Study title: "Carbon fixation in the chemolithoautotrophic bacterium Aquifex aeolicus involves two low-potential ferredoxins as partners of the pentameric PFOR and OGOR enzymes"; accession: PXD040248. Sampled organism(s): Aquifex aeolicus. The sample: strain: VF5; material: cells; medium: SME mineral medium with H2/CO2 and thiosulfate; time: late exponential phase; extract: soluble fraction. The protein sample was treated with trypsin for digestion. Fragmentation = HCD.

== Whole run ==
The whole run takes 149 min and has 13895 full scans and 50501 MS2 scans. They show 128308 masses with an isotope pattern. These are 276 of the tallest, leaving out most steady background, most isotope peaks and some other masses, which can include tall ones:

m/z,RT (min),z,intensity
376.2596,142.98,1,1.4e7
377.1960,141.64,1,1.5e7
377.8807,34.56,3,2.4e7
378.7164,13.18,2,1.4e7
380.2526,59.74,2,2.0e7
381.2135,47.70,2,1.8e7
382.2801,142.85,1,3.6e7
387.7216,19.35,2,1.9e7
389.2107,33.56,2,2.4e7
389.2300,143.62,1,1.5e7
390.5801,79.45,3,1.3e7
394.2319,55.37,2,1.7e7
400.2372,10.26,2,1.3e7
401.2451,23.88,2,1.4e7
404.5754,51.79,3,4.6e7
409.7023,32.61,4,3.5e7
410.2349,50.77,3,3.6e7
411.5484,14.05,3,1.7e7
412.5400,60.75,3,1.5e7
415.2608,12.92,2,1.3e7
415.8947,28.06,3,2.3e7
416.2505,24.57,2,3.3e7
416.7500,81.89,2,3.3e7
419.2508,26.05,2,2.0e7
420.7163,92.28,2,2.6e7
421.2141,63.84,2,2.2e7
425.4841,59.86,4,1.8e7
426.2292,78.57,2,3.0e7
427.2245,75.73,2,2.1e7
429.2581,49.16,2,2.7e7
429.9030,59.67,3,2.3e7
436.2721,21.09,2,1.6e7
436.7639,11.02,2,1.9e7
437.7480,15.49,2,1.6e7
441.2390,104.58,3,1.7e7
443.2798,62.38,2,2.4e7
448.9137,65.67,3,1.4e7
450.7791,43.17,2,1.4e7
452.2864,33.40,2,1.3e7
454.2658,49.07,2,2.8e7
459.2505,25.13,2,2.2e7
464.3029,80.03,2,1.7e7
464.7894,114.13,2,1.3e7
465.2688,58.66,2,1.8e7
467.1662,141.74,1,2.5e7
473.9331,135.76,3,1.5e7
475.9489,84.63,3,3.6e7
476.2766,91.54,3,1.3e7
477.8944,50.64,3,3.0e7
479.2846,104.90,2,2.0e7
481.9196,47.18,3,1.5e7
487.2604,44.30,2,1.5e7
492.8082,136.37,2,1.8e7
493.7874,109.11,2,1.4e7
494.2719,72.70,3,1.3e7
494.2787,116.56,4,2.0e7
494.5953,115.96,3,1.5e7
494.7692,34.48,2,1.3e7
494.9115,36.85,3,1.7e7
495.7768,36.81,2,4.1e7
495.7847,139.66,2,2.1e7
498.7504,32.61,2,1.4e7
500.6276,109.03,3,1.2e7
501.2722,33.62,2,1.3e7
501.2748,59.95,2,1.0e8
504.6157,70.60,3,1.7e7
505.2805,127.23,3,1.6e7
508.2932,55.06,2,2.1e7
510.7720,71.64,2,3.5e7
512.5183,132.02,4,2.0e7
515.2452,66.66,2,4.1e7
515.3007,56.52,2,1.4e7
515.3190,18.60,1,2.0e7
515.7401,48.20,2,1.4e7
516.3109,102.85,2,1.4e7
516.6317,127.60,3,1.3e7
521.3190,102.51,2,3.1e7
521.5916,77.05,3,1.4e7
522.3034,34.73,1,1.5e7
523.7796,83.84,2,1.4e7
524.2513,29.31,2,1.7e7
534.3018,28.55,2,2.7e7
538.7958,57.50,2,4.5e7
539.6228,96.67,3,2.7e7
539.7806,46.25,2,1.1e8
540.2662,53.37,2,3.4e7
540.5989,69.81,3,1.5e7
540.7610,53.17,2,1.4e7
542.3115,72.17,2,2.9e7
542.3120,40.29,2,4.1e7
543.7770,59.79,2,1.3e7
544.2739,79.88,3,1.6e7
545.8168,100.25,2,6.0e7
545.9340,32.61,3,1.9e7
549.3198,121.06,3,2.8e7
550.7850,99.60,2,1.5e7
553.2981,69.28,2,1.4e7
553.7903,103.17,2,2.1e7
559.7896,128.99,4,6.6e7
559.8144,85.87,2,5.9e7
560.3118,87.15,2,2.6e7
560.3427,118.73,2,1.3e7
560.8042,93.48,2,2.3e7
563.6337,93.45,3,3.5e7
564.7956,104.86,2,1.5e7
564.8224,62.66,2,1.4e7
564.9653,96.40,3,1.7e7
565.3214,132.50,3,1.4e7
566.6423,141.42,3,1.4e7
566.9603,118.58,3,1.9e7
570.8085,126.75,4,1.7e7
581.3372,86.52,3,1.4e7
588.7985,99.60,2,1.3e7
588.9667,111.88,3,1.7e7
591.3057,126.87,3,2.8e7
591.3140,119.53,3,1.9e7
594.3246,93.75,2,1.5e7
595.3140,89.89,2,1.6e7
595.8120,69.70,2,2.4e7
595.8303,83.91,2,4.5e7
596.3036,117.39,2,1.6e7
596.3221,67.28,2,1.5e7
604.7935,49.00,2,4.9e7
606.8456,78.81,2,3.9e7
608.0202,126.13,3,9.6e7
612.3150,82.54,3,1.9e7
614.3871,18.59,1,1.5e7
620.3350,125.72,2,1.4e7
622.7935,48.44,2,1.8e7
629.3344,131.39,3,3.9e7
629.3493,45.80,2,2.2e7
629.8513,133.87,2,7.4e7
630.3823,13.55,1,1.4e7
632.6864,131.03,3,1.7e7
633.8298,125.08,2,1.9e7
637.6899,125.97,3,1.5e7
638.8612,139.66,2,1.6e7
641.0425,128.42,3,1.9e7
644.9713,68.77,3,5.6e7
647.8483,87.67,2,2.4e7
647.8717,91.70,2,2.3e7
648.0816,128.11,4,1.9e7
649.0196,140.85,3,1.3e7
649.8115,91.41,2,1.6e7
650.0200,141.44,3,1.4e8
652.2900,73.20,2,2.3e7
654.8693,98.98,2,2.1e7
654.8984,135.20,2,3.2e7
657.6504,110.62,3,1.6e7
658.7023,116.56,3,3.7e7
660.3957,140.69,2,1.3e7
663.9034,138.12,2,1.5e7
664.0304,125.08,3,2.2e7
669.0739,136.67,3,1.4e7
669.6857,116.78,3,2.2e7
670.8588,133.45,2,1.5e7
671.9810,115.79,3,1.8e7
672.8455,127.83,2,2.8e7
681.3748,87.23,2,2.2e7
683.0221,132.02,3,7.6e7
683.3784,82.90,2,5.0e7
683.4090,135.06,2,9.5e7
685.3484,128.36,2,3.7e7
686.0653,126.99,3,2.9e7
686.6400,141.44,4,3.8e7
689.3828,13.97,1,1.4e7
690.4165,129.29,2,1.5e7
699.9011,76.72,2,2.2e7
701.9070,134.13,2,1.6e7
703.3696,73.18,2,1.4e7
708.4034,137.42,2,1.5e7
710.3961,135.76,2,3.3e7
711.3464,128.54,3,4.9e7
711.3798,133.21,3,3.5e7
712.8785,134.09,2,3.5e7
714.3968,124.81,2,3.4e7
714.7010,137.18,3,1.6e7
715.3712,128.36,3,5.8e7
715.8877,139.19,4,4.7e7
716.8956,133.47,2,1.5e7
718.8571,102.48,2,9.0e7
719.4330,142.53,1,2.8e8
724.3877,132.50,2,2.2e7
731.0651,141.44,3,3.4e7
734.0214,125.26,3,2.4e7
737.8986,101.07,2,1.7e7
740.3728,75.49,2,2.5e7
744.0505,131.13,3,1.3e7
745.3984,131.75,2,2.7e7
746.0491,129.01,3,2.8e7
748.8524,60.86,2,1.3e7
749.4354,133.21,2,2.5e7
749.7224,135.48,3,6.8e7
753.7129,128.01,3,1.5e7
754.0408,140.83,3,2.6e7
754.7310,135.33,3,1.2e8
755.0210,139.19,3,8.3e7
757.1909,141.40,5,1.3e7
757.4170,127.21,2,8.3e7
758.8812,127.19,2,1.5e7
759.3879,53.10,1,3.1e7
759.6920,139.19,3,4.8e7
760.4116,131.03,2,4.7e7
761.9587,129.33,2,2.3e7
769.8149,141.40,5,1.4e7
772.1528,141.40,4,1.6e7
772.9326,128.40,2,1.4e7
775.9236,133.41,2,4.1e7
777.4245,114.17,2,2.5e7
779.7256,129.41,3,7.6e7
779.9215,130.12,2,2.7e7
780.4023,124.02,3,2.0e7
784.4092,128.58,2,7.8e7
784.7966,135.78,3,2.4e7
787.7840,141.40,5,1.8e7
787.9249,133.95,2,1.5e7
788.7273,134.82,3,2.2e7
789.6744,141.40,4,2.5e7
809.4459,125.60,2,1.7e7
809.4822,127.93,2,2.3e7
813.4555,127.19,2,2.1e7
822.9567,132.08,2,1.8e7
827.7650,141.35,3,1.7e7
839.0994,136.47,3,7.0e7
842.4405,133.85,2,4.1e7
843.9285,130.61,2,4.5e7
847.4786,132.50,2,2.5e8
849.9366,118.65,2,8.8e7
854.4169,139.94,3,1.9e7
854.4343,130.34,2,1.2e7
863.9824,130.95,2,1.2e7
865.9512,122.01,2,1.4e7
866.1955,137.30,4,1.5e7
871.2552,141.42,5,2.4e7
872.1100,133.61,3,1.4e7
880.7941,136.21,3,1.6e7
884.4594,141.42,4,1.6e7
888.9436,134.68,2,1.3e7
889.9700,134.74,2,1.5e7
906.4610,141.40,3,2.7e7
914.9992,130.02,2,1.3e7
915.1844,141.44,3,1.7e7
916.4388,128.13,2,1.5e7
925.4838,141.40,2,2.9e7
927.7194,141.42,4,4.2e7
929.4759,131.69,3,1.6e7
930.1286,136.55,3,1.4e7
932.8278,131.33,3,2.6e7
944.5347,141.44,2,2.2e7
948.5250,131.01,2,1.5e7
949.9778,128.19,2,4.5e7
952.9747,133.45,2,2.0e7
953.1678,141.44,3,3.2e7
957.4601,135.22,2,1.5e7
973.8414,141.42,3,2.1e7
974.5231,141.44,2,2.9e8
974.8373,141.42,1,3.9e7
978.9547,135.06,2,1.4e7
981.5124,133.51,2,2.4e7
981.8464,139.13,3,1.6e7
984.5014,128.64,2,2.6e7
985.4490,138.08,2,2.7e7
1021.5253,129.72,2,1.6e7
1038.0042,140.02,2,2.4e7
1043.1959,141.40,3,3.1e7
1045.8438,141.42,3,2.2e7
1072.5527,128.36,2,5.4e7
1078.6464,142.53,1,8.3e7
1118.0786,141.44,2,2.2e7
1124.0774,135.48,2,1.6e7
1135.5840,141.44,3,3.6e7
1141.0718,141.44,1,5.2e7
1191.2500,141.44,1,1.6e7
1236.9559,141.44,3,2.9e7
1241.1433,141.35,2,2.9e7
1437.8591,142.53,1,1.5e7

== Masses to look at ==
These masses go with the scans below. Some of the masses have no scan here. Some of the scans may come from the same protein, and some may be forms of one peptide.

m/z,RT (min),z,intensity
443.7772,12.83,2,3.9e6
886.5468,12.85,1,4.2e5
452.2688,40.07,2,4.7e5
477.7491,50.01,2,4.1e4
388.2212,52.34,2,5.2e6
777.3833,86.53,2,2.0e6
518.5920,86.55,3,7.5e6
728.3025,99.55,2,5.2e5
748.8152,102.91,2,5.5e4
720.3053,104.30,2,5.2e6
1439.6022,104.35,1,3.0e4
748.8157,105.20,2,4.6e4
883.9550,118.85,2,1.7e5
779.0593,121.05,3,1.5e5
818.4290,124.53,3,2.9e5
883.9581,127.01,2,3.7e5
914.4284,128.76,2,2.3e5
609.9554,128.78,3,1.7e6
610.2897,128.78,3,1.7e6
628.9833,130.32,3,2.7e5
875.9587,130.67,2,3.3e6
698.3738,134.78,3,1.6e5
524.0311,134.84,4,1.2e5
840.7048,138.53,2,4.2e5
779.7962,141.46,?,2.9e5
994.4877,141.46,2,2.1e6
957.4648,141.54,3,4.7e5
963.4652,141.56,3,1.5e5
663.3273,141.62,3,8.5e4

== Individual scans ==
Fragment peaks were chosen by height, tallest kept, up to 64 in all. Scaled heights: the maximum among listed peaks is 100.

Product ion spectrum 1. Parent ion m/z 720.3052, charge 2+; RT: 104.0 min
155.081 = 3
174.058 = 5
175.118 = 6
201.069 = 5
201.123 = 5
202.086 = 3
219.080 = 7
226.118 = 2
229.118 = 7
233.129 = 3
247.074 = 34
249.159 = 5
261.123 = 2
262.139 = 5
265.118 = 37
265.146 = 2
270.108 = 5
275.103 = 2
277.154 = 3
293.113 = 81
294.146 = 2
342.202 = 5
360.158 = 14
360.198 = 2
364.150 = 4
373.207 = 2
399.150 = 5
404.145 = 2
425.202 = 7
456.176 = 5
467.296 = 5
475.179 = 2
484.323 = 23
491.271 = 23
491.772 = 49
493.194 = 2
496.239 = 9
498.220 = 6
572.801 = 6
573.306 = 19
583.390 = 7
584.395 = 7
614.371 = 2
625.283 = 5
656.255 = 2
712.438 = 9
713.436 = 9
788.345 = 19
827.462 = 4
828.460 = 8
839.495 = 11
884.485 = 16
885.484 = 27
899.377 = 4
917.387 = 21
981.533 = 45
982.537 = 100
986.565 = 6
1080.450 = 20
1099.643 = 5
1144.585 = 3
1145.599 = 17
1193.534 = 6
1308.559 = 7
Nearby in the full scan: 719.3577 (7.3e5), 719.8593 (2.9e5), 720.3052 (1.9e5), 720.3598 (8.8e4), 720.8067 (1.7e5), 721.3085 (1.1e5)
Peak labels:
262.139  y2
425.202  y3
496.239  y4
625.283  y5
788.345  y6
917.387  y7
1080.450  y8
1193.534  y9
1308.559  y10
247.074  b2
360.158  b3
899.377  y7-H2O
219.080  a2
364.150  internal YEA
493.194  internal EYEA
What it could be:
#1 MDLYEYEAYDK [99%]
Likely interfering peptide: YEYPGDEVPVIR (2+, m/z 718.86): y1 175.118, b2 293.113, b3 456.176, y4 484.323, y5 583.390, y6 712.438, y7 827.462, y8 884.485, y9 981.533

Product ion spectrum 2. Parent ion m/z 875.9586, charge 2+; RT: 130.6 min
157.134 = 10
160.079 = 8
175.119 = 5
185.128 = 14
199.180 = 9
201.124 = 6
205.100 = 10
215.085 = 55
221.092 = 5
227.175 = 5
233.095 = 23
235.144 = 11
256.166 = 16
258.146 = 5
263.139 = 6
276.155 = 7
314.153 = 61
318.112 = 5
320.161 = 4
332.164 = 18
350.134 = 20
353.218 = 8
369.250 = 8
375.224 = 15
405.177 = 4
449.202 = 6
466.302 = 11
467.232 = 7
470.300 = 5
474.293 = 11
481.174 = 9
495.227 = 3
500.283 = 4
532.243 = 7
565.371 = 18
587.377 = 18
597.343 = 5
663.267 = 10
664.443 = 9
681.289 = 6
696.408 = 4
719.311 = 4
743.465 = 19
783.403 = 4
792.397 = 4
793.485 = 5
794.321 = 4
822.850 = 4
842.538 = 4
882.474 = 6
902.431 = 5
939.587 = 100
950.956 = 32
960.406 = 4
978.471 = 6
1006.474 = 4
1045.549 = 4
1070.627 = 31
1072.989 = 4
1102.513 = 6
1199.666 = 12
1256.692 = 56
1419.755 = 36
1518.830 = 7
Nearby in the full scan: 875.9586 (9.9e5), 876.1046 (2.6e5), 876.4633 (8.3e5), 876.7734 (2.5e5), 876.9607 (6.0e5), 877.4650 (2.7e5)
Peak labels:
276.155  y2
375.224  y3
474.293  y4
587.377  y5
743.465  y7
842.538  y8
939.587  y9
470.300  y9++
1070.627  y10
1199.666  y11
1256.692  y12
1419.755  y13
1518.830  y14
233.095  b2
332.164  b3
495.227  b4
681.289  b6
258.146  y2-H2O
215.085  b2-H2O
314.153  b3-H2O
794.321  b7-H2O
205.100  a2
467.232  a4
201.124  internal TV
221.092  internal YG
235.144  internal VY-CO
256.166  internal VGV
263.139  internal VY
318.112  internal GEM
320.161  internal VYG
350.134  internal YGE
353.218  internal PVGV
369.250  internal VGVL
449.202  internal VYGE
466.302  internal PVGVL
481.174  internal YGEM
565.371  internal PVGVLV
What it could be:
#1 MTVYGEMPVGVLVVEK [99%]

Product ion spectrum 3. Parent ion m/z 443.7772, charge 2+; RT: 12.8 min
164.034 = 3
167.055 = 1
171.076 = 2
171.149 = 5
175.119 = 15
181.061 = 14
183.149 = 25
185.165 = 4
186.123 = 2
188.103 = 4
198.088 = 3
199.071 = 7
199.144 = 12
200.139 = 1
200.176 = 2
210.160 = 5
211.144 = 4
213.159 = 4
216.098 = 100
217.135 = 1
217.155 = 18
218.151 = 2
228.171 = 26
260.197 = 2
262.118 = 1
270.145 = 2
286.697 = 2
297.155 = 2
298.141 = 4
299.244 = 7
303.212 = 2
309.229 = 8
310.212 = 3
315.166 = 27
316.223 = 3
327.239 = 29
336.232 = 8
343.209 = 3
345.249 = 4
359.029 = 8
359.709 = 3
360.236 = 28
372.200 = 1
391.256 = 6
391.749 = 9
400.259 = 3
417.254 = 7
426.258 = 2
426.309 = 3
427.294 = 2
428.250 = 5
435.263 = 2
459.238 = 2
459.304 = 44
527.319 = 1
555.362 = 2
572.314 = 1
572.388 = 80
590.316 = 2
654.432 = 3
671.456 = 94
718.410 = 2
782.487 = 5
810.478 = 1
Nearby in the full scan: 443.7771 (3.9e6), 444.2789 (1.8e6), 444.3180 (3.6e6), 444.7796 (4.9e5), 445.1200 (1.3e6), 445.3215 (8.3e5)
Peak labels:
175.119  y1
303.212  y2
360.236  y3
459.304  y4
572.388  y5
286.697  y5++
671.456  y6
336.232  y6++
400.259  y7++
216.098  b2
315.166  b3
428.250  b4
527.319  b5
343.209  y3-NH3
555.362  y5-NH3
654.432  y6-NH3
782.487  y7-NH3
391.749  y7-NH3++
198.088  b2-H2O
199.071  b2-NH3
297.155  b3-H2O
298.141  b3-NH3
188.103  a2
435.263  parent-NH3++
185.165  internal VL-CO
186.123  internal GK
213.159  internal VL
What it could be:
#1 SQVLVGKR [99%]

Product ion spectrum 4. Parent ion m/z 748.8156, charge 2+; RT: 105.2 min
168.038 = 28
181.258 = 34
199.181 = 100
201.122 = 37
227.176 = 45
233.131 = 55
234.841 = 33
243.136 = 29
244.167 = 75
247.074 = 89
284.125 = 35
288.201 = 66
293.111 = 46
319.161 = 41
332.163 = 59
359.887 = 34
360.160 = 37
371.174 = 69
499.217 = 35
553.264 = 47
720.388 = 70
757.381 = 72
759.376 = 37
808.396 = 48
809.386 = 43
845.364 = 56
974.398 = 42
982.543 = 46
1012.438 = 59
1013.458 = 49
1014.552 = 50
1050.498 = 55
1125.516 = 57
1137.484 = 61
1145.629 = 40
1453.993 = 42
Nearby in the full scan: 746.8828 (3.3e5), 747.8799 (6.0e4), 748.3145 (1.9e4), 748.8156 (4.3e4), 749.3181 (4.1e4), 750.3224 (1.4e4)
Relative to scan 1, this peptide measures about 57.02 Da heavier. The peaks in common include scan 1's b2 and b3. Moved by the same mass: scan 1's y2 to 319.161, y4 to 553.264, y6 to 845.364, y7 to 974.398, y8 to 1137.484.
Peak labels:
319.161  y2
553.264  y4
845.364  y6
974.398  y7
1137.484  y8
247.074  b2
360.160  b3
332.163  a3
What it could be:
#1 MDLYEYEAYD(cam)K [75%]

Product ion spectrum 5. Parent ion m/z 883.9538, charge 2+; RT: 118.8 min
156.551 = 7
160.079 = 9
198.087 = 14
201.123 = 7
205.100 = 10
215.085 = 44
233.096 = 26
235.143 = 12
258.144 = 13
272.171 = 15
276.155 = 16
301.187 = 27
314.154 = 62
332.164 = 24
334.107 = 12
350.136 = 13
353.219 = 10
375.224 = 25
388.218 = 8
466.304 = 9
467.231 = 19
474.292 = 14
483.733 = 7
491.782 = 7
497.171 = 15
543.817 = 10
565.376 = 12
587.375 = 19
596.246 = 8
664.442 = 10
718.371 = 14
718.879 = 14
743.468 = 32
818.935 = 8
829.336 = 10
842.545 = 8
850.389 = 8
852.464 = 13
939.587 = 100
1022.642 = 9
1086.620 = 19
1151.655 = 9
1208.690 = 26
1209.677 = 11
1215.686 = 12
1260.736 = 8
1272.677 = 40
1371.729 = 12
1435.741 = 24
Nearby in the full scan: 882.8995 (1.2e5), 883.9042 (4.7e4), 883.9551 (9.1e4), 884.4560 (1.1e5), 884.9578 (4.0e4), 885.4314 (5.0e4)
Compared with scan 2, the neutral mass is about 15.99 Da heavier. Shared peaks include that scan's b3, y2, y3, y4, y5, y7, y8 and y9. Shifted by that mass: that scan's y10 to 1086.620, y12 to 1272.677, y13 to 1435.741.
Peak labels:
276.155  y2
375.224  y3
474.292  y4
587.375  y5
743.468  y7
842.545  y8
939.587  y9
1086.620  y10
543.817  y10++
1272.677  y12
1435.741  y13
718.371  y13++
233.096  b2
332.164  b3
258.144  y2-H2O
1208.690  y12-CH4SO
215.085  b2-H2O
314.154  b3-H2O
205.100  a2
201.123  internal TV
334.107  internal GEM(ox)
350.136  internal YGE
353.219  internal PVGV
466.304  internal PVGVL
497.171  internal YGEM(ox)
718.879  y13++ isotope
What it could be:
#1 MTVYGEM(ox)PVGVLVVEK [99%]

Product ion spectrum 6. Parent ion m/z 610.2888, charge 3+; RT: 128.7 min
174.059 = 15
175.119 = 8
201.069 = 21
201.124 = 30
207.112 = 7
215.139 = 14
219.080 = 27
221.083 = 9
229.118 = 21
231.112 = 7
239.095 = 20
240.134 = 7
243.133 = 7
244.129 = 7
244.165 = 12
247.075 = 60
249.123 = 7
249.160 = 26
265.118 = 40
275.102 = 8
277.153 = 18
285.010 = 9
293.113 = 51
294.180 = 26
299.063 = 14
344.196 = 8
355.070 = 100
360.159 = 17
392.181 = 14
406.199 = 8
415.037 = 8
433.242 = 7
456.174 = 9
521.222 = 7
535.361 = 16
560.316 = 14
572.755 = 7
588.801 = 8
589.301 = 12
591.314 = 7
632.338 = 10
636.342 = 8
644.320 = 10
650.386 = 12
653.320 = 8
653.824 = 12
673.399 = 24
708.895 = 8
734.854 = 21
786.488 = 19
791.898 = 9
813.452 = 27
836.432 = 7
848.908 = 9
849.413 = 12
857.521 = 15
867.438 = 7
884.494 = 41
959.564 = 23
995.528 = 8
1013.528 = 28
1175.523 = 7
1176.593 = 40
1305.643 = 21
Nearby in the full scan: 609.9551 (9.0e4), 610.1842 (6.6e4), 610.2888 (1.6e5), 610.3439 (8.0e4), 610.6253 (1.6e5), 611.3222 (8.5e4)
Peak labels:
294.180  y2
535.361  y4
650.386  y5
813.452  y6
884.494  y7
1013.528  y8
1176.593  y9
588.801  y9++
1305.643  y10
653.320  y10++
734.854  y11++
848.908  y13++
247.075  b2
360.159  b3
277.153  y2-NH3
995.528  y8-H2O
644.320  y10-H2O++
219.080  a2
392.181  internal DLY
406.199  internal LYE
456.174  internal YEY
521.222  internal DLYE
589.301  y9++ isotope
653.824  y10++ isotope
849.413  y13++ isotope
What it could be:
#1 MDLYEYEAYDKIFK at M+1 [99%]

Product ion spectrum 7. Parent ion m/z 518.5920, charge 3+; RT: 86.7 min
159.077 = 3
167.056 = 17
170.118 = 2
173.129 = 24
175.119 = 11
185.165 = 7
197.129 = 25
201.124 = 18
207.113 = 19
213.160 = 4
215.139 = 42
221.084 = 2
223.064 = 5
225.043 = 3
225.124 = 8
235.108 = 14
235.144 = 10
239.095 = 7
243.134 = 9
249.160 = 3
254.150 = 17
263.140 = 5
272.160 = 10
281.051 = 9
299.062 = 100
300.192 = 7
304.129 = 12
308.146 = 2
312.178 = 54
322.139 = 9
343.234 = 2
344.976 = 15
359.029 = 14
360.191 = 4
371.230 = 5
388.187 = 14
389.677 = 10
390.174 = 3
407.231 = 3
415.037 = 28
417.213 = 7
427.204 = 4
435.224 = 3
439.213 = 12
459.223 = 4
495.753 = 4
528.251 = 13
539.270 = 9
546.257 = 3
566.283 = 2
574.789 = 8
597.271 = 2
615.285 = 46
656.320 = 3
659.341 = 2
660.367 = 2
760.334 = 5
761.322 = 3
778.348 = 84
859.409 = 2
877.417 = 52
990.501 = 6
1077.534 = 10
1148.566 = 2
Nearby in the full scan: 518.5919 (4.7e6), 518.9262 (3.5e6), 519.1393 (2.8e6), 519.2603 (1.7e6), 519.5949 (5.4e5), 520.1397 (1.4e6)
Peak labels:
175.119  y1
312.178  y2
427.204  y3
528.251  y4
615.285  y5
308.146  y5++
778.348  y6
389.677  y6++
877.417  y7
439.213  y7++
990.501  y8
495.753  y8++
1077.534  y9
539.270  y9++
1148.566  y10
574.789  y10++
656.320  y11++
243.134  b2
597.271  y5-H2O
760.334  y6-H2O
761.322  y6-NH3
859.409  y7-H2O
225.124  b2-H2O
388.187  b3-H2O
459.223  b4-H2O
546.257  b5-H2O
659.341  b6-H2O
215.139  a2
159.077  internal AS
173.129  internal SI-CO
185.165  internal IV-CO
201.124  internal SI
207.113  internal YA-CO
213.160  internal IV
235.108  internal YA
235.144  internal VY-CO
254.150  internal ASI-H2O
263.140  internal VY
272.160  internal ASI
300.192  internal SIV
304.129  internal YAS-H2O
322.139  internal YAS
371.230  internal ASIV
435.224  internal LYAS
What it could be:
#1 ELYASIVYSTDHR [99%]

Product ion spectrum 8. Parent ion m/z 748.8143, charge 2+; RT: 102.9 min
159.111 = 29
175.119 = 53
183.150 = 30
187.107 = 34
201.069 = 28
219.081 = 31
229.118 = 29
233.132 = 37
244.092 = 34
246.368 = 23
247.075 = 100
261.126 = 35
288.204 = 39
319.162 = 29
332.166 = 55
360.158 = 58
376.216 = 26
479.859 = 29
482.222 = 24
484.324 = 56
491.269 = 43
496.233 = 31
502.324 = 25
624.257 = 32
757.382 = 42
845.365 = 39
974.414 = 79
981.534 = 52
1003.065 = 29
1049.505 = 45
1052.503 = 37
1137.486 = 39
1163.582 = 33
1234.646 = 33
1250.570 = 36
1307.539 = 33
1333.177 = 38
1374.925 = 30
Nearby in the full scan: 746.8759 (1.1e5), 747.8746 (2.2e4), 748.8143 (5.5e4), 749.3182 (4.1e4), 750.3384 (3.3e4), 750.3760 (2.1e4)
Against scan 1, this peptide measures about 57.02 Da heavier. The peaks in common include scan 1's b2 and b3. Shifted by that mass: scan 1's y2 to 319.162, y3 to 482.222, y6 to 845.365, y7 to 974.414, y8 to 1137.486.
Peak labels:
319.162  y2
482.222  y3
845.365  y6
974.414  y7
1137.486  y8
1250.570  y9
247.075  b2
360.158  b3
219.081  a2
332.166  a3
What it could be:
#1 MDLYEYEAYD(cam)K [60%]
#2 MDLYEYEAYDK(cam) [15%]

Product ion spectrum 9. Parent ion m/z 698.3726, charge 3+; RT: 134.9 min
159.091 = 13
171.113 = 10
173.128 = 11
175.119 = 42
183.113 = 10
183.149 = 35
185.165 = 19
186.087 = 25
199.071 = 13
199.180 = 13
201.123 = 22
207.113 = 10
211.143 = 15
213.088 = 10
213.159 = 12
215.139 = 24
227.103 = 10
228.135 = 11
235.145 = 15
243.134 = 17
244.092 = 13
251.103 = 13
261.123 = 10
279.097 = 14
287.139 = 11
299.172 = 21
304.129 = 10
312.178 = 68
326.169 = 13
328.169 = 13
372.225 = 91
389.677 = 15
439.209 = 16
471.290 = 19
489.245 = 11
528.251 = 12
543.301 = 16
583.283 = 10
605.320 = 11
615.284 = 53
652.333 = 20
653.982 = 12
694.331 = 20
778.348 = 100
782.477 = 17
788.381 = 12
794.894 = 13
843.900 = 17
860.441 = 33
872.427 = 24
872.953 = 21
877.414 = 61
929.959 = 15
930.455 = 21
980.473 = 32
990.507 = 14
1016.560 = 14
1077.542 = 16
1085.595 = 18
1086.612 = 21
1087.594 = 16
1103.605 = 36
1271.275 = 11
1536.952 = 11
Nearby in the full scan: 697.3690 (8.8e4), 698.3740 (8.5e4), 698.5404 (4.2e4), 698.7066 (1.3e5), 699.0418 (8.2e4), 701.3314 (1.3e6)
Compared with scan 7, this peptide measures about 539.34 Da heavier. Shared peaks include that scan's y4, y5, y6, y6++, y7, y7++, y8 and y9. Moved by the same mass: scan 7's b2 to 782.477 (b7 here).
Peak labels:
175.119  y1
312.178  y2
528.251  y4
615.284  y5
778.348  y6
389.677  y6++
877.414  y7
439.209  y7++
990.507  y8
1077.542  y9
186.087  b2
299.172  b3
782.477  b7
1103.605  b10
1085.595  b10-H2O
543.301  b10-H2O++
173.128  internal SI-CO
183.113  internal SI-H2O
185.165  internal IV-CO
201.123  internal SI
213.159  internal IV
215.139  internal EL-CO
228.135  internal NI
243.134  internal EL
251.103  internal YS
What it could be:
#1 ANILKELYASIVYSTDHR [99%]

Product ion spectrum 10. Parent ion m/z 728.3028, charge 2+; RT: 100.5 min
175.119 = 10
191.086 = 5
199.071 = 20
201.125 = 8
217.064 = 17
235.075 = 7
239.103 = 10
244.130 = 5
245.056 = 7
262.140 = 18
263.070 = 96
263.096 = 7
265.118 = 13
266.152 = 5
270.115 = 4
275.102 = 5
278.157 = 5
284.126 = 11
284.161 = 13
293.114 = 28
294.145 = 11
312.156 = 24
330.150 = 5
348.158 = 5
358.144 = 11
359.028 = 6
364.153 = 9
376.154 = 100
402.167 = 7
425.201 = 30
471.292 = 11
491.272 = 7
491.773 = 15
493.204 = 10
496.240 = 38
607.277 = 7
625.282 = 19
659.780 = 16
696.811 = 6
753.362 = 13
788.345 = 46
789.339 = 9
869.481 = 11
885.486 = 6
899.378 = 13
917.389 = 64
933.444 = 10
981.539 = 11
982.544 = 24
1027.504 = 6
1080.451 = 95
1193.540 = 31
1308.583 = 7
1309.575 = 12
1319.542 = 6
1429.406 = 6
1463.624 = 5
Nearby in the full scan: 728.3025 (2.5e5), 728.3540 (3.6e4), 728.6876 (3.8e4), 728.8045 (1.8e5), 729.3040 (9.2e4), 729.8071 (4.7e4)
Relative to scan 1, this peptide measures about 16.00 Da heavier. Recurring here: scan 1's y2, y3, y4, y5, y6, y7, y8 and y9. Shifted by that mass: scan 1's b2 to 263.070, b3 to 376.154.
Peak labels:
262.140  y2
425.201  y3
496.240  y4
625.282  y5
788.345  y6
917.389  y7
1080.451  y8
1193.540  y9
263.070  b2
376.154  b3
244.130  y2-H2O
607.277  y5-H2O
899.378  y7-H2O
199.071  b2-CH4SO
245.056  b2-H2O
312.156  b3-CH4SO
358.144  b3-H2O
235.075  a2
348.158  a3
265.118  internal YE-CO
275.102  internal YE-H2O
293.114  internal YE
364.153  internal YEA
What it could be:
#1 M(ox)DLYEYEAYDK [99%]

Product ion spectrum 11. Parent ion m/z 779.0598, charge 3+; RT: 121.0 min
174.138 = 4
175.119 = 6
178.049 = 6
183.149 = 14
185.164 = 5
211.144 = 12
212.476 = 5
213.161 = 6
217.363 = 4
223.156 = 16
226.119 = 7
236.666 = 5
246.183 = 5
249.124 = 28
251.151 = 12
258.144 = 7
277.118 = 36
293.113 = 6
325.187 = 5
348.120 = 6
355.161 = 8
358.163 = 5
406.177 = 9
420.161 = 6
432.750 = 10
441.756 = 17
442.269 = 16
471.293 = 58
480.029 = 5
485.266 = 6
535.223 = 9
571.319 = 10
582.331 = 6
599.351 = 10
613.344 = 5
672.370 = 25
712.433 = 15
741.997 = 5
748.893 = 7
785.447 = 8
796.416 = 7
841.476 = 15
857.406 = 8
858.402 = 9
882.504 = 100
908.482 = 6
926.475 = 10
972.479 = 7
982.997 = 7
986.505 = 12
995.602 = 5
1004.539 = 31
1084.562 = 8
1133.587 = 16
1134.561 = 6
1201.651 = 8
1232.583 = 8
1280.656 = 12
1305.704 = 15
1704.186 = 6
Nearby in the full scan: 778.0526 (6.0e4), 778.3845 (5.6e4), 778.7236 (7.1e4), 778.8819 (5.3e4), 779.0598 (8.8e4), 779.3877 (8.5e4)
Peak labels:
175.119  y1
442.269  y4
571.319  y5
672.370  y6
785.447  y7
882.504  y8
441.756  y8++
995.602  y9
432.750  y8-H2O++
What it could be:
#1 EC(cam)GVKGEIYDSTLPLTEAPVR at M+1 [90%]

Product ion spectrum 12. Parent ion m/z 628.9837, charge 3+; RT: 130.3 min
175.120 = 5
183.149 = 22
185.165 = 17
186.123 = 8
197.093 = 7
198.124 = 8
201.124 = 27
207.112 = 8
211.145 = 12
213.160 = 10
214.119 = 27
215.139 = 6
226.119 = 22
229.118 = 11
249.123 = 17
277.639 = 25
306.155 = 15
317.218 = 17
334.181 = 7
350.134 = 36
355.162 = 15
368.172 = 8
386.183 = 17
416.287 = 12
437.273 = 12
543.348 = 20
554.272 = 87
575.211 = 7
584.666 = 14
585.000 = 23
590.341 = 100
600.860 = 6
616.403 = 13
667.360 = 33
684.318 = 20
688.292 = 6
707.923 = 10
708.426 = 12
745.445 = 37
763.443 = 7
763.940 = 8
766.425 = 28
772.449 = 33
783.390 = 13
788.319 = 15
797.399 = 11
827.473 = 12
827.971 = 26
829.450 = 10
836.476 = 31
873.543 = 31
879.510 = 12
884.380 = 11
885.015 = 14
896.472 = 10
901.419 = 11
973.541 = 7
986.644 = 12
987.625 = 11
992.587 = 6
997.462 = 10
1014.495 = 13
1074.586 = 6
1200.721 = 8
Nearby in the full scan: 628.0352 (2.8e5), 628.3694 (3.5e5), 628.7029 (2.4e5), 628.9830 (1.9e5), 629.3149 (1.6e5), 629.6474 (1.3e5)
Peak labels: nothing assigned
What it could be: unknown
Part of the spectrum fits: LPQETLDVLKESIVGIK (3+, m/z 628.04): b2 211.145, y3 317.218, y4 416.287, y6 616.403, y7 745.445, b7 797.399, y8 873.543, b8 896.472, y11 1200.721

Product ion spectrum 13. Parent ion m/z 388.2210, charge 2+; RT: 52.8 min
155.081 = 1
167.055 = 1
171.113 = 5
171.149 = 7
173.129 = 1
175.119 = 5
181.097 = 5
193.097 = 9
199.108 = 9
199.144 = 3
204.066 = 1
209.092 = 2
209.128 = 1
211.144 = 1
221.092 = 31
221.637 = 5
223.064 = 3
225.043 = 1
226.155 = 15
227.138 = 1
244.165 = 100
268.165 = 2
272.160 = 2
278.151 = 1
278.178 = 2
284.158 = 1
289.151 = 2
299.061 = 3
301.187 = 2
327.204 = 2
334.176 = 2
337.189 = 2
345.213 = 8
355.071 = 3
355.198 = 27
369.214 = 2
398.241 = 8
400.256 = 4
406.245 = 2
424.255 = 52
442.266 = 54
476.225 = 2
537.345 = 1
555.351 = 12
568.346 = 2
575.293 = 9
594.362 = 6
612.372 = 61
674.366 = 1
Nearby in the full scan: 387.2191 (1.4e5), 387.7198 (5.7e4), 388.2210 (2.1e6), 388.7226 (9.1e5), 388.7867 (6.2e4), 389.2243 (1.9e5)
Peak labels:
244.165  y2
345.213  y3
442.266  y4
221.637  y4++
555.351  y5
278.178  y5++
612.372  y6
221.092  b2
334.176  b3
226.155  y2-H2O
227.138  y2-NH3
327.204  y3-H2O
424.255  y4-H2O
537.345  y5-H2O
594.362  y6-H2O
193.097  a2
171.113  internal GI
181.097  internal PT-H2O
199.108  internal PT
211.144  internal IP
268.165  internal GIP
369.214  internal GIPT
What it could be:
#1 YGIPTPK [99%]

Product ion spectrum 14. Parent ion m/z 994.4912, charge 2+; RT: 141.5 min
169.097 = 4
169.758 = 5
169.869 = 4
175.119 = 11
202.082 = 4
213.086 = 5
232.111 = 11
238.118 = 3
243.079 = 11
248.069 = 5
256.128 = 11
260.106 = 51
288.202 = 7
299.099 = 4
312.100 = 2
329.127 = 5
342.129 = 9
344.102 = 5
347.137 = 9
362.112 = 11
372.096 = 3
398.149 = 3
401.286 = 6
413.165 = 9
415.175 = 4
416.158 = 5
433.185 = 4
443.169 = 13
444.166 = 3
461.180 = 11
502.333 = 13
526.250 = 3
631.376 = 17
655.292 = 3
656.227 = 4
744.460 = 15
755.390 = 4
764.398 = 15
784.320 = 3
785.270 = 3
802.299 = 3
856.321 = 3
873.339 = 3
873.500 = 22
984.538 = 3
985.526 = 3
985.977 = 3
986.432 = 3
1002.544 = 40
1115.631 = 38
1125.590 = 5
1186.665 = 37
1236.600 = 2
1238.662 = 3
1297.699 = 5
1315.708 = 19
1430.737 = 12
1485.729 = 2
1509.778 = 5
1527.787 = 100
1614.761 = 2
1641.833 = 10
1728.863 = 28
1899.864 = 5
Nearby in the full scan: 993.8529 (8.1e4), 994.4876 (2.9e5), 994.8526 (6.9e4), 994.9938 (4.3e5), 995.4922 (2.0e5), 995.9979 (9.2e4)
Peak labels:
175.119  y1
288.202  y2
401.286  y3
502.333  y4
631.376  y5
744.460  y6
873.500  y7
1002.544  y8
1115.631  y9
1186.665  y10
1315.708  y11
1430.737  y12
1527.787  y13
764.398  y13++
1641.833  y14
1728.863  y15
260.106  b2
347.137  b3
461.180  b4
802.299  b7
873.339  b8
986.432  b9
984.538  y8-H2O
985.526  y8-NH3
1297.699  y11-H2O
1509.778  y13-H2O
755.390  y13-H2O++
329.127  b3-H2O
443.169  b4-H2O
656.227  b6-NH3
785.270  b7-NH3
232.111  a2
433.185  a4
985.977  parent-NH3++
202.082  internal SN
213.086  internal PD
248.069  internal C(cam)S
342.129  internal PDE
344.102  internal C(cam)SN-H2O
362.112  internal C(cam)SN
413.165  internal PDEA
526.250  internal PDEAL
655.292  internal PDEALE
What it could be:
#1 VC(cam)SNPDEALEEIETLLR [90%]

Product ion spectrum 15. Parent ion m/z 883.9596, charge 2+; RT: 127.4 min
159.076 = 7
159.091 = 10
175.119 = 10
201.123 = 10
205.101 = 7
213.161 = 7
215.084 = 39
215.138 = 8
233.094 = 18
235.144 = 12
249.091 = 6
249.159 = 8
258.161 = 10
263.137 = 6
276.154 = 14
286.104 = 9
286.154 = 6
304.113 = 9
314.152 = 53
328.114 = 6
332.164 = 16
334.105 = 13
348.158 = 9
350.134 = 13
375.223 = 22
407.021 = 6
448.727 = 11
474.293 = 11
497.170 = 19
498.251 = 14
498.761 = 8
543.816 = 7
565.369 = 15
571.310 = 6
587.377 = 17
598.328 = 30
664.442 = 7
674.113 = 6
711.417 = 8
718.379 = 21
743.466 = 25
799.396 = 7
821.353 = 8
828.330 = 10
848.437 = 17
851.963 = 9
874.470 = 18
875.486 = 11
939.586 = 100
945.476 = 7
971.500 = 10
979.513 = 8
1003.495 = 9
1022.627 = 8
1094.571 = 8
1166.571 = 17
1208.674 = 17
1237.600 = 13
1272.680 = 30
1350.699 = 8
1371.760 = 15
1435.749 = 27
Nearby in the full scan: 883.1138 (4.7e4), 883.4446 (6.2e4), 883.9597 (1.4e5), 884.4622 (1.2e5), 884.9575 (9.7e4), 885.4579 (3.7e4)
Same precursor as scan 5, but 9 min later. Recurring here: that scan's y4, y5, y7, y9, y10++, y12, y13 and y13++.
Peak labels:
276.154  y2
375.223  y3
474.293  y4
587.377  y5
743.466  y7
939.586  y9
543.816  y10++
1272.680  y12
1435.749  y13
718.379  y13++
233.094  b2
332.164  b3
828.330  b7
1022.627  y10-CH4SO
1371.760  y13-CH4SO
215.084  b2-H2O
314.152  b3-H2O
205.101  a2
851.963  parent-CH4SO++
201.123  internal TV
213.161  internal VL
235.144  internal VY-CO
263.137  internal VY
334.105  internal GEM(ox)
350.134  internal YGE
497.170  internal YGEM(ox)
565.369  internal PVGVLV
What it could be:
#1 MTVYGEM(ox)PVGVLVVEK [99%]

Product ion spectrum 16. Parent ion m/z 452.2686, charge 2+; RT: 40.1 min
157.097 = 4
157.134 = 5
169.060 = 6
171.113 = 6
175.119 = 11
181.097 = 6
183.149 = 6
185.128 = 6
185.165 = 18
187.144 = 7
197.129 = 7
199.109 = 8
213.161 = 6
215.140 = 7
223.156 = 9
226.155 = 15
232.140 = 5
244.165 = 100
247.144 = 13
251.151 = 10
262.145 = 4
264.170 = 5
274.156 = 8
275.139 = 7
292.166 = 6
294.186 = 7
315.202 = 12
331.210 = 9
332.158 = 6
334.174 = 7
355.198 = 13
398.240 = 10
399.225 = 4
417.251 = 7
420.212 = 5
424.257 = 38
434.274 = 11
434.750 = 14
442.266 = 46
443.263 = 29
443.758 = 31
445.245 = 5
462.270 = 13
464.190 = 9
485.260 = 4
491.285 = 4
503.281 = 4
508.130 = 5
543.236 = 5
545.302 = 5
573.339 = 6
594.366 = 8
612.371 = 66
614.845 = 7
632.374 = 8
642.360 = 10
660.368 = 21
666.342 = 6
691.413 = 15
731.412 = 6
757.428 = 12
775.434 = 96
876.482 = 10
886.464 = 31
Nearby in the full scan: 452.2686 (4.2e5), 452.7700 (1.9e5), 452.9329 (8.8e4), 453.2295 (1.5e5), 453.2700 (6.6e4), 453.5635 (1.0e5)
Relative to scan 13, this peptide measures about 128.10 Da heavier. Recurring here: that scan's y2, y4 and y6. Shifted by that mass: that scan's b3 to 462.270 (b4 here).
Peak labels:
244.165  y2
442.266  y4
612.371  y6
775.434  y7
292.166  b2
462.270  b4
660.368  b6
757.428  b7
226.155  y2-H2O
424.257  y4-H2O
594.366  y6-H2O
274.156  b2-H2O
275.139  b2-NH3
332.158  b3-NH3
445.245  b4-NH3
642.360  b6-H2O
264.170  a2
434.274  a4
632.374  a6
443.263  parent-H2O++
443.758  parent-NH3++
171.113  internal GI
181.097  internal PT-H2O
199.109  internal PT
334.174  internal YGI
What it could be:
#1 KYGIPTPK [99%]

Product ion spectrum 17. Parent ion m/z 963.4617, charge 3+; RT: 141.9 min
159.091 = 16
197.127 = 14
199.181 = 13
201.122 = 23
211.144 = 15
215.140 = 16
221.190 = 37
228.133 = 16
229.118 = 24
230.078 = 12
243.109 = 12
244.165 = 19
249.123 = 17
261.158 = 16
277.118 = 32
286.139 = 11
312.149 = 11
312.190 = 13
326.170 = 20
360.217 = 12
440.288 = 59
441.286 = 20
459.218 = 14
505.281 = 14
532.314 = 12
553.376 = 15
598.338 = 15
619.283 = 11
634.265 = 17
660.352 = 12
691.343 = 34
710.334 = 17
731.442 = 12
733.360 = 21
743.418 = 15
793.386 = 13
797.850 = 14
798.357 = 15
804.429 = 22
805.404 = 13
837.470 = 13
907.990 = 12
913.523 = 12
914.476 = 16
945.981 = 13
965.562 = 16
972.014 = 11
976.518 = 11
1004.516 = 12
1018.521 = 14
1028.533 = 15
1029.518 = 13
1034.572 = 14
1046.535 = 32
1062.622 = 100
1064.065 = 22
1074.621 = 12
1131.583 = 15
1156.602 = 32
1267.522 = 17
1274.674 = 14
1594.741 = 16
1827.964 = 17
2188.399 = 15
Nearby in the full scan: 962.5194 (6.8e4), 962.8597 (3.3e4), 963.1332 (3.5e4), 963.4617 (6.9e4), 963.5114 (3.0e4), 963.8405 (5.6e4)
Peak labels:
505.281  y4
691.343  y6
804.429  y7
1046.535  y9
1267.522  b10
634.265  b10++
1594.741  b13
797.850  b13++
914.476  y8-H2O
1028.533  y9-H2O
1029.518  y9-NH3
1274.674  y11-H2O
798.357  b13++ isotope
What it could be:
#1 YM(ox)FVEHITDDVVEFVNQLGEC(cam)VVK at M+2 [80%]

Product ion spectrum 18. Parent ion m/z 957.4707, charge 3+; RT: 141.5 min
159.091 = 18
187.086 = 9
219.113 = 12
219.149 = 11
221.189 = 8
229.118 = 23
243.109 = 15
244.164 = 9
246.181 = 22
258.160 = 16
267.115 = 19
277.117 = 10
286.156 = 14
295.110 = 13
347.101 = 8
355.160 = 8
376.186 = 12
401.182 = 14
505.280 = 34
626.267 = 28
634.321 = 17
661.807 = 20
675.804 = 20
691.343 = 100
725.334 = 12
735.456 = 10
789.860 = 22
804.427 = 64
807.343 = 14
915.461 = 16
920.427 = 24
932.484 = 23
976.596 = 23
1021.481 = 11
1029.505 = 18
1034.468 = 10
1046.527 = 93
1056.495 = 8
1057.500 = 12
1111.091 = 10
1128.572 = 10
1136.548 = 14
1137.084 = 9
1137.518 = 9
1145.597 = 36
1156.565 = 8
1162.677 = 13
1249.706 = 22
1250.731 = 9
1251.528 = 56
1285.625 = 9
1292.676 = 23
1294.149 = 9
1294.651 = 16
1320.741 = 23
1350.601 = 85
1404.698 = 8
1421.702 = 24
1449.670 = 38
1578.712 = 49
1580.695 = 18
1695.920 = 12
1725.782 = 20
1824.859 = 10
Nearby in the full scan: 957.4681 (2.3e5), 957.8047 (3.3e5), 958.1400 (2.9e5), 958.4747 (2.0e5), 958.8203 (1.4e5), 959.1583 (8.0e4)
Peak labels:
246.181  y2
505.280  y4
634.321  y5
691.343  y6
804.427  y7
932.484  y8
1046.527  y9
1145.597  y10
1292.676  y11
1421.702  y12
295.110  b2
807.343  b6
920.427  b7
1021.481  b8
1251.528  b10
626.267  b10++
1350.601  b11
675.804  b11++
1449.670  b12
725.334  b12++
1578.712  b13
789.860  b13++
1725.782  b14
1824.859  b15
915.461  y8-NH3
1029.505  y9-NH3
1128.572  y10-NH3
1156.565  y20-H2O++
267.115  a2
229.118  internal VE
243.109  internal NQ
277.117  internal EF
347.101  internal GEC(cam)
376.186  internal FVE
What it could be:
#1 YMFVEHITDDVVEFVNQLGEC(cam)VVK [90%]

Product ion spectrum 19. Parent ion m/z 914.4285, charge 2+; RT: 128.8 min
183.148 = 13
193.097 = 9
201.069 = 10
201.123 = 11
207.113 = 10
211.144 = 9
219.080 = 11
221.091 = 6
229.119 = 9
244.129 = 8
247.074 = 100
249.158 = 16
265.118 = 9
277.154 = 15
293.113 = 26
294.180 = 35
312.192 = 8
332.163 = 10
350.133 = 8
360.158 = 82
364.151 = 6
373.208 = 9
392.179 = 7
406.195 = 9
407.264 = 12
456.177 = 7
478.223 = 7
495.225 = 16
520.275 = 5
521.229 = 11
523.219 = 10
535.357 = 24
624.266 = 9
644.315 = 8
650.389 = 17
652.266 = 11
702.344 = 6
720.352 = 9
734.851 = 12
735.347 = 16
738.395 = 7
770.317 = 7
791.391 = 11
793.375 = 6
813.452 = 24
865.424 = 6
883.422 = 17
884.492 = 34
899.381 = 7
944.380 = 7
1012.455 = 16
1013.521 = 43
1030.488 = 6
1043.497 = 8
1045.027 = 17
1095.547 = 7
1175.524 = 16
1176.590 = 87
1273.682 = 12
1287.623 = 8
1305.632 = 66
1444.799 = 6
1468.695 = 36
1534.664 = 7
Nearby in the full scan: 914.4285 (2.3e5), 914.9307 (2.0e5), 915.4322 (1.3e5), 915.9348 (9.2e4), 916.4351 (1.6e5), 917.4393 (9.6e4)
Relative to scan 1, this peptide measures about 388.25 Da heavier. Recurring here: scan 1's b2 and b3. Moved by the same mass: that scan's y2 to 650.389 (y5 here), y3 to 813.452 (y6 here), y4 to 884.492 (y7 here), y5 to 1013.521 (y8 here), y6 to 1176.590 (y9 here).
Peak labels:
294.180  y2
407.264  y3
535.357  y4
650.389  y5
813.452  y6
884.492  y7
1013.521  y8
1176.590  y9
1305.632  y10
1468.695  y11
734.851  y11++
791.391  y12++
247.074  b2
360.158  b3
523.219  b4
652.266  b5
944.380  b7
1534.664  b12
277.154  y2-NH3
1287.623  y10-H2O
644.315  y10-H2O++
219.080  a2
332.163  a3
495.225  a4
624.266  a5
201.123  internal DL-CO
229.119  internal DL
244.129  internal DK
265.118  internal YE-CO
293.113  internal YE
350.133  internal AYD
364.151  internal YEA
392.179  internal DLY
406.195  internal LYE
456.177  internal YEY
520.275  internal YDKI
735.347  y11++ isotope
What it could be:
#1 MDLYEYEAYDKIFK [99%]

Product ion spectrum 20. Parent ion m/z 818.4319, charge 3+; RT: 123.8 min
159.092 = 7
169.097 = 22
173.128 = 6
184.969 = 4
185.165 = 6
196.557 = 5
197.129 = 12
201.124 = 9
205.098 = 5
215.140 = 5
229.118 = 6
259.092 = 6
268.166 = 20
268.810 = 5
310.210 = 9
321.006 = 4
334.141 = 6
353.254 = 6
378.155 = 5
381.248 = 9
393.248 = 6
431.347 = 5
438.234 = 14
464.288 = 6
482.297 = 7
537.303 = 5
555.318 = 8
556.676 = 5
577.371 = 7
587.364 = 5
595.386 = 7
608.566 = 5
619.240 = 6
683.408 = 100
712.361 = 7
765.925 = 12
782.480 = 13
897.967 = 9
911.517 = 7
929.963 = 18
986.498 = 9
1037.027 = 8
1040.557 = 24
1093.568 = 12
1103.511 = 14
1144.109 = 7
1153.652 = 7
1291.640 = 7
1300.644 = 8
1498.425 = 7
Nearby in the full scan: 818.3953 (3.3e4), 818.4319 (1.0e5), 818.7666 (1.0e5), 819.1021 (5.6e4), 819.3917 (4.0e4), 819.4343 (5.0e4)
Peak labels:
683.408  y6
782.480  y7
911.517  y8
1040.557  y9
1153.652  y10
929.963  y17++
986.498  y18++
1037.027  y19++
1093.568  y20++
169.097  b2
268.166  b3
381.248  b4
482.297  b5
595.386  b6
1300.644  b13
464.288  b5-H2O
577.371  b6-H2O
353.254  a4
173.128  internal LS-CO
197.129  internal PV
201.124  internal LS
215.140  internal LT
229.118  internal DI
259.092  internal EE
310.210  internal PVL
438.234  internal PPDK
537.303  internal PPDKV
What it could be:
#1 APVLTLSLEGGM(ox)DIEEVPPDKVK [90%]

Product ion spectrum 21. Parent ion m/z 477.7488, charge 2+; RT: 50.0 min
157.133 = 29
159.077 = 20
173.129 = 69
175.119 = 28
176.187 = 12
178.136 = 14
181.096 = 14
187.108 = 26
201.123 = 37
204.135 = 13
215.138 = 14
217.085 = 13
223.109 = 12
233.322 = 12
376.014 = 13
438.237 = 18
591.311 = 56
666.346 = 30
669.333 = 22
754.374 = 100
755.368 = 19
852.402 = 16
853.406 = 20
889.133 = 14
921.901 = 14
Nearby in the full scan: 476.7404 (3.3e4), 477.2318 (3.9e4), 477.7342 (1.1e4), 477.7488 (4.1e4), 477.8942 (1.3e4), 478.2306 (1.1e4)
Peak labels:
175.119  y1
591.311  y5
754.374  y6
201.123  b2
173.129  a2
What it could be:
#1 SLYSTVER [90%]

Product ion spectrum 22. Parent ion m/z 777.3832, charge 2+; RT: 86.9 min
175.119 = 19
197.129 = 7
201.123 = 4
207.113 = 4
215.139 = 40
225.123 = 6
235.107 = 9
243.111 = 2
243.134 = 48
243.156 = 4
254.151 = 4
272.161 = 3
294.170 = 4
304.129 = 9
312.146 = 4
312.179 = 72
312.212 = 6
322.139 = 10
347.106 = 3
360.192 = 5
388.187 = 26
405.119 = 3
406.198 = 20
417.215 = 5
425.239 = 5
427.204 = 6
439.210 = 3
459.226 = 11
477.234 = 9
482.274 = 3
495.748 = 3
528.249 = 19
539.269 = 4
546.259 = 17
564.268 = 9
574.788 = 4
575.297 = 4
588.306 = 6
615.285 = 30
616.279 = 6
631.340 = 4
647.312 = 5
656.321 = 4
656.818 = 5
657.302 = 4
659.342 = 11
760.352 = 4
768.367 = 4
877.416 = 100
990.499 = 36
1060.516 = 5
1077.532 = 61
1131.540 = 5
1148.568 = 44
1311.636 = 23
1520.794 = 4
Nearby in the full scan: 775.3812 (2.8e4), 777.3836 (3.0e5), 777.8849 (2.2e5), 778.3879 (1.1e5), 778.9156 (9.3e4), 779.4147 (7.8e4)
Same neutral mass as scan 7, at another charge and at about the same time. Recurring here: that scan's y7, y7++, y8, y9, y9++, y10, y10++ and y11++.
Peak labels:
175.119  y1
312.179  y2
427.204  y3
528.249  y4
615.285  y5
877.416  y7
439.210  y7++
990.499  y8
1077.532  y9
539.269  y9++
1148.568  y10
574.788  y10++
1311.636  y11
656.321  y11++
243.134  b2
406.198  b3
477.234  b4
564.268  b5
294.170  y2-H2O
1131.540  y10-NH3
647.312  y11-H2O++
225.123  b2-H2O
388.187  b3-H2O
459.226  b4-H2O
546.259  b5-H2O
659.342  b6-H2O
215.139  a2
201.123  internal SI
207.113  internal YA-CO
235.107  internal YA
254.151  internal ASI-H2O
272.161  internal ASI
304.129  internal YAS-H2O
322.139  internal YAS
656.818  y11++ isotope
What it could be:
#1 ELYASIVYSTDHR [99%]

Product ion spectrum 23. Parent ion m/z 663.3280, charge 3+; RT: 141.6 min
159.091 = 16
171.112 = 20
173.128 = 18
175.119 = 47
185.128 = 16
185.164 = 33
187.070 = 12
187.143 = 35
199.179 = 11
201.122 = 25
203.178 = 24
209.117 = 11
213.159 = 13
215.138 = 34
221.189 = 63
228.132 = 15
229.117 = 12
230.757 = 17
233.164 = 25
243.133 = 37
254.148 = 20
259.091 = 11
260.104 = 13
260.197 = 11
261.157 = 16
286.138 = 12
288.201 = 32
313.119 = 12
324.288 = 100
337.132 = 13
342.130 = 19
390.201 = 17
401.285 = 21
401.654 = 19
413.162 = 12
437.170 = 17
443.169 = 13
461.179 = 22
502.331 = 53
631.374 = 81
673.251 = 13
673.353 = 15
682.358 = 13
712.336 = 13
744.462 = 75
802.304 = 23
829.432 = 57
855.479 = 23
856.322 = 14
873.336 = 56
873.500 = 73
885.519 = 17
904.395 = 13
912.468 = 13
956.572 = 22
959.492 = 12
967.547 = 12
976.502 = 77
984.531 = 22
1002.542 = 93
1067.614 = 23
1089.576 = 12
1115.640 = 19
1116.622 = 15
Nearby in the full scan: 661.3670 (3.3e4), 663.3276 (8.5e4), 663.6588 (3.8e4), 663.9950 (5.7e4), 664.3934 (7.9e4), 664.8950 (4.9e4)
Same neutral mass as scan 14, in a different charge state and at about the same time. The peaks in common include that scan's y2, y3, y4, y5, y6, y7, y8 and y9.
Peak labels:
175.119  y1
288.201  y2
401.285  y3
502.331  y4
631.374  y5
744.462  y6
873.500  y7
1002.542  y8
1115.640  y9
260.104  b2
461.179  b4
673.251  b6
802.304  b7
873.336  b8
855.479  y7-H2O
984.531  y8-H2O
443.169  b4-H2O
856.322  b8-NH3
185.128  internal AL
187.143  internal TL-CO
215.138  internal TL
243.133  internal LE
259.091  internal EE
342.130  internal PDE
413.162  internal PDEA
What it could be:
#1 VC(cam)SNPDEALEEIETLLR [99%]

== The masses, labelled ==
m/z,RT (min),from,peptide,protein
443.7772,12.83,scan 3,SQVLVGKR,sucC1
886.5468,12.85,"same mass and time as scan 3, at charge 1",SQVLVGKR,sucC1
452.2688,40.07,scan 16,KYGIPTPK,sucC1
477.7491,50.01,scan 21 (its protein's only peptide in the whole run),SLYSTVER,nuoL1 (rests on one peptide)
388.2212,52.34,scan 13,YGIPTPK,sucC1
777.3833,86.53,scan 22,ELYASIVYSTDHR,sucC1
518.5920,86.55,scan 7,ELYASIVYSTDHR,sucC1
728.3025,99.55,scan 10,M(ox)DLYEYEAYDK,sucC1
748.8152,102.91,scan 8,MDLYEYEAYD(cam)K (uncertain),"sucC1, if the peptide is right"
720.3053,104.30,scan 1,MDLYEYEAYDK,sucC1
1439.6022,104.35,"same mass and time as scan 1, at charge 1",MDLYEYEAYDK,sucC1
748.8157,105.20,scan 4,MDLYEYEAYD(cam)K (uncertain),"sucC1, if the peptide is right"
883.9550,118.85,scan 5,MTVYGEM(ox)PVGVLVVEK,sucC1
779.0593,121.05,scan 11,EC(cam)GVKGEIYDSTLPLTEAPVR at M+1,a variant or close relative of sucC1
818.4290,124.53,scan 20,APVLTLSLEGGM(ox)DIEEVPPDKVK,sucC1
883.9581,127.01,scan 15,MTVYGEM(ox)PVGVLVVEK,sucC1
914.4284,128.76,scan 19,MDLYEYEAYDKIFK,sucC1
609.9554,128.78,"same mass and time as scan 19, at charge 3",MDLYEYEAYDKIFK,sucC1
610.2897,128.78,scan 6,MDLYEYEAYDKIFK at M+1,sucC1
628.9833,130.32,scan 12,unknown,-
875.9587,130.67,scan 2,MTVYGEMPVGVLVVEK,sucC1
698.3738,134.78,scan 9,ANILKELYASIVYSTDHR,sucC1
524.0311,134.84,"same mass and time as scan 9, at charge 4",ANILKELYASIVYSTDHR,sucC1
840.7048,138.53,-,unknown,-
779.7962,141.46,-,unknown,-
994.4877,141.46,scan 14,VC(cam)SNPDEALEEIETLLR,sucC1
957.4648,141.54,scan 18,YMFVEHITDDVVEFVNQLGEC(cam)VVK,sucC1
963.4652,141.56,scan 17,YM(ox)FVEHITDDVVEFVNQLGEC(cam)VVK at M+2 (uncertain),"sucC1, if the peptide is right"
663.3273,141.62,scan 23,VC(cam)SNPDEALEEIETLLR,sucC1

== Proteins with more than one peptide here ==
- Scans 1, 2, 3, 5, 6, 7, 9, 10, 11, 13, 14, 15, 16, 18, 19, 20, 22 and 23: 12 peptides of Succinyl-CoA ligase beta subunit (sucC1, O67330) or of its close relatives. Scans 4, 8 and 17 may belong here too.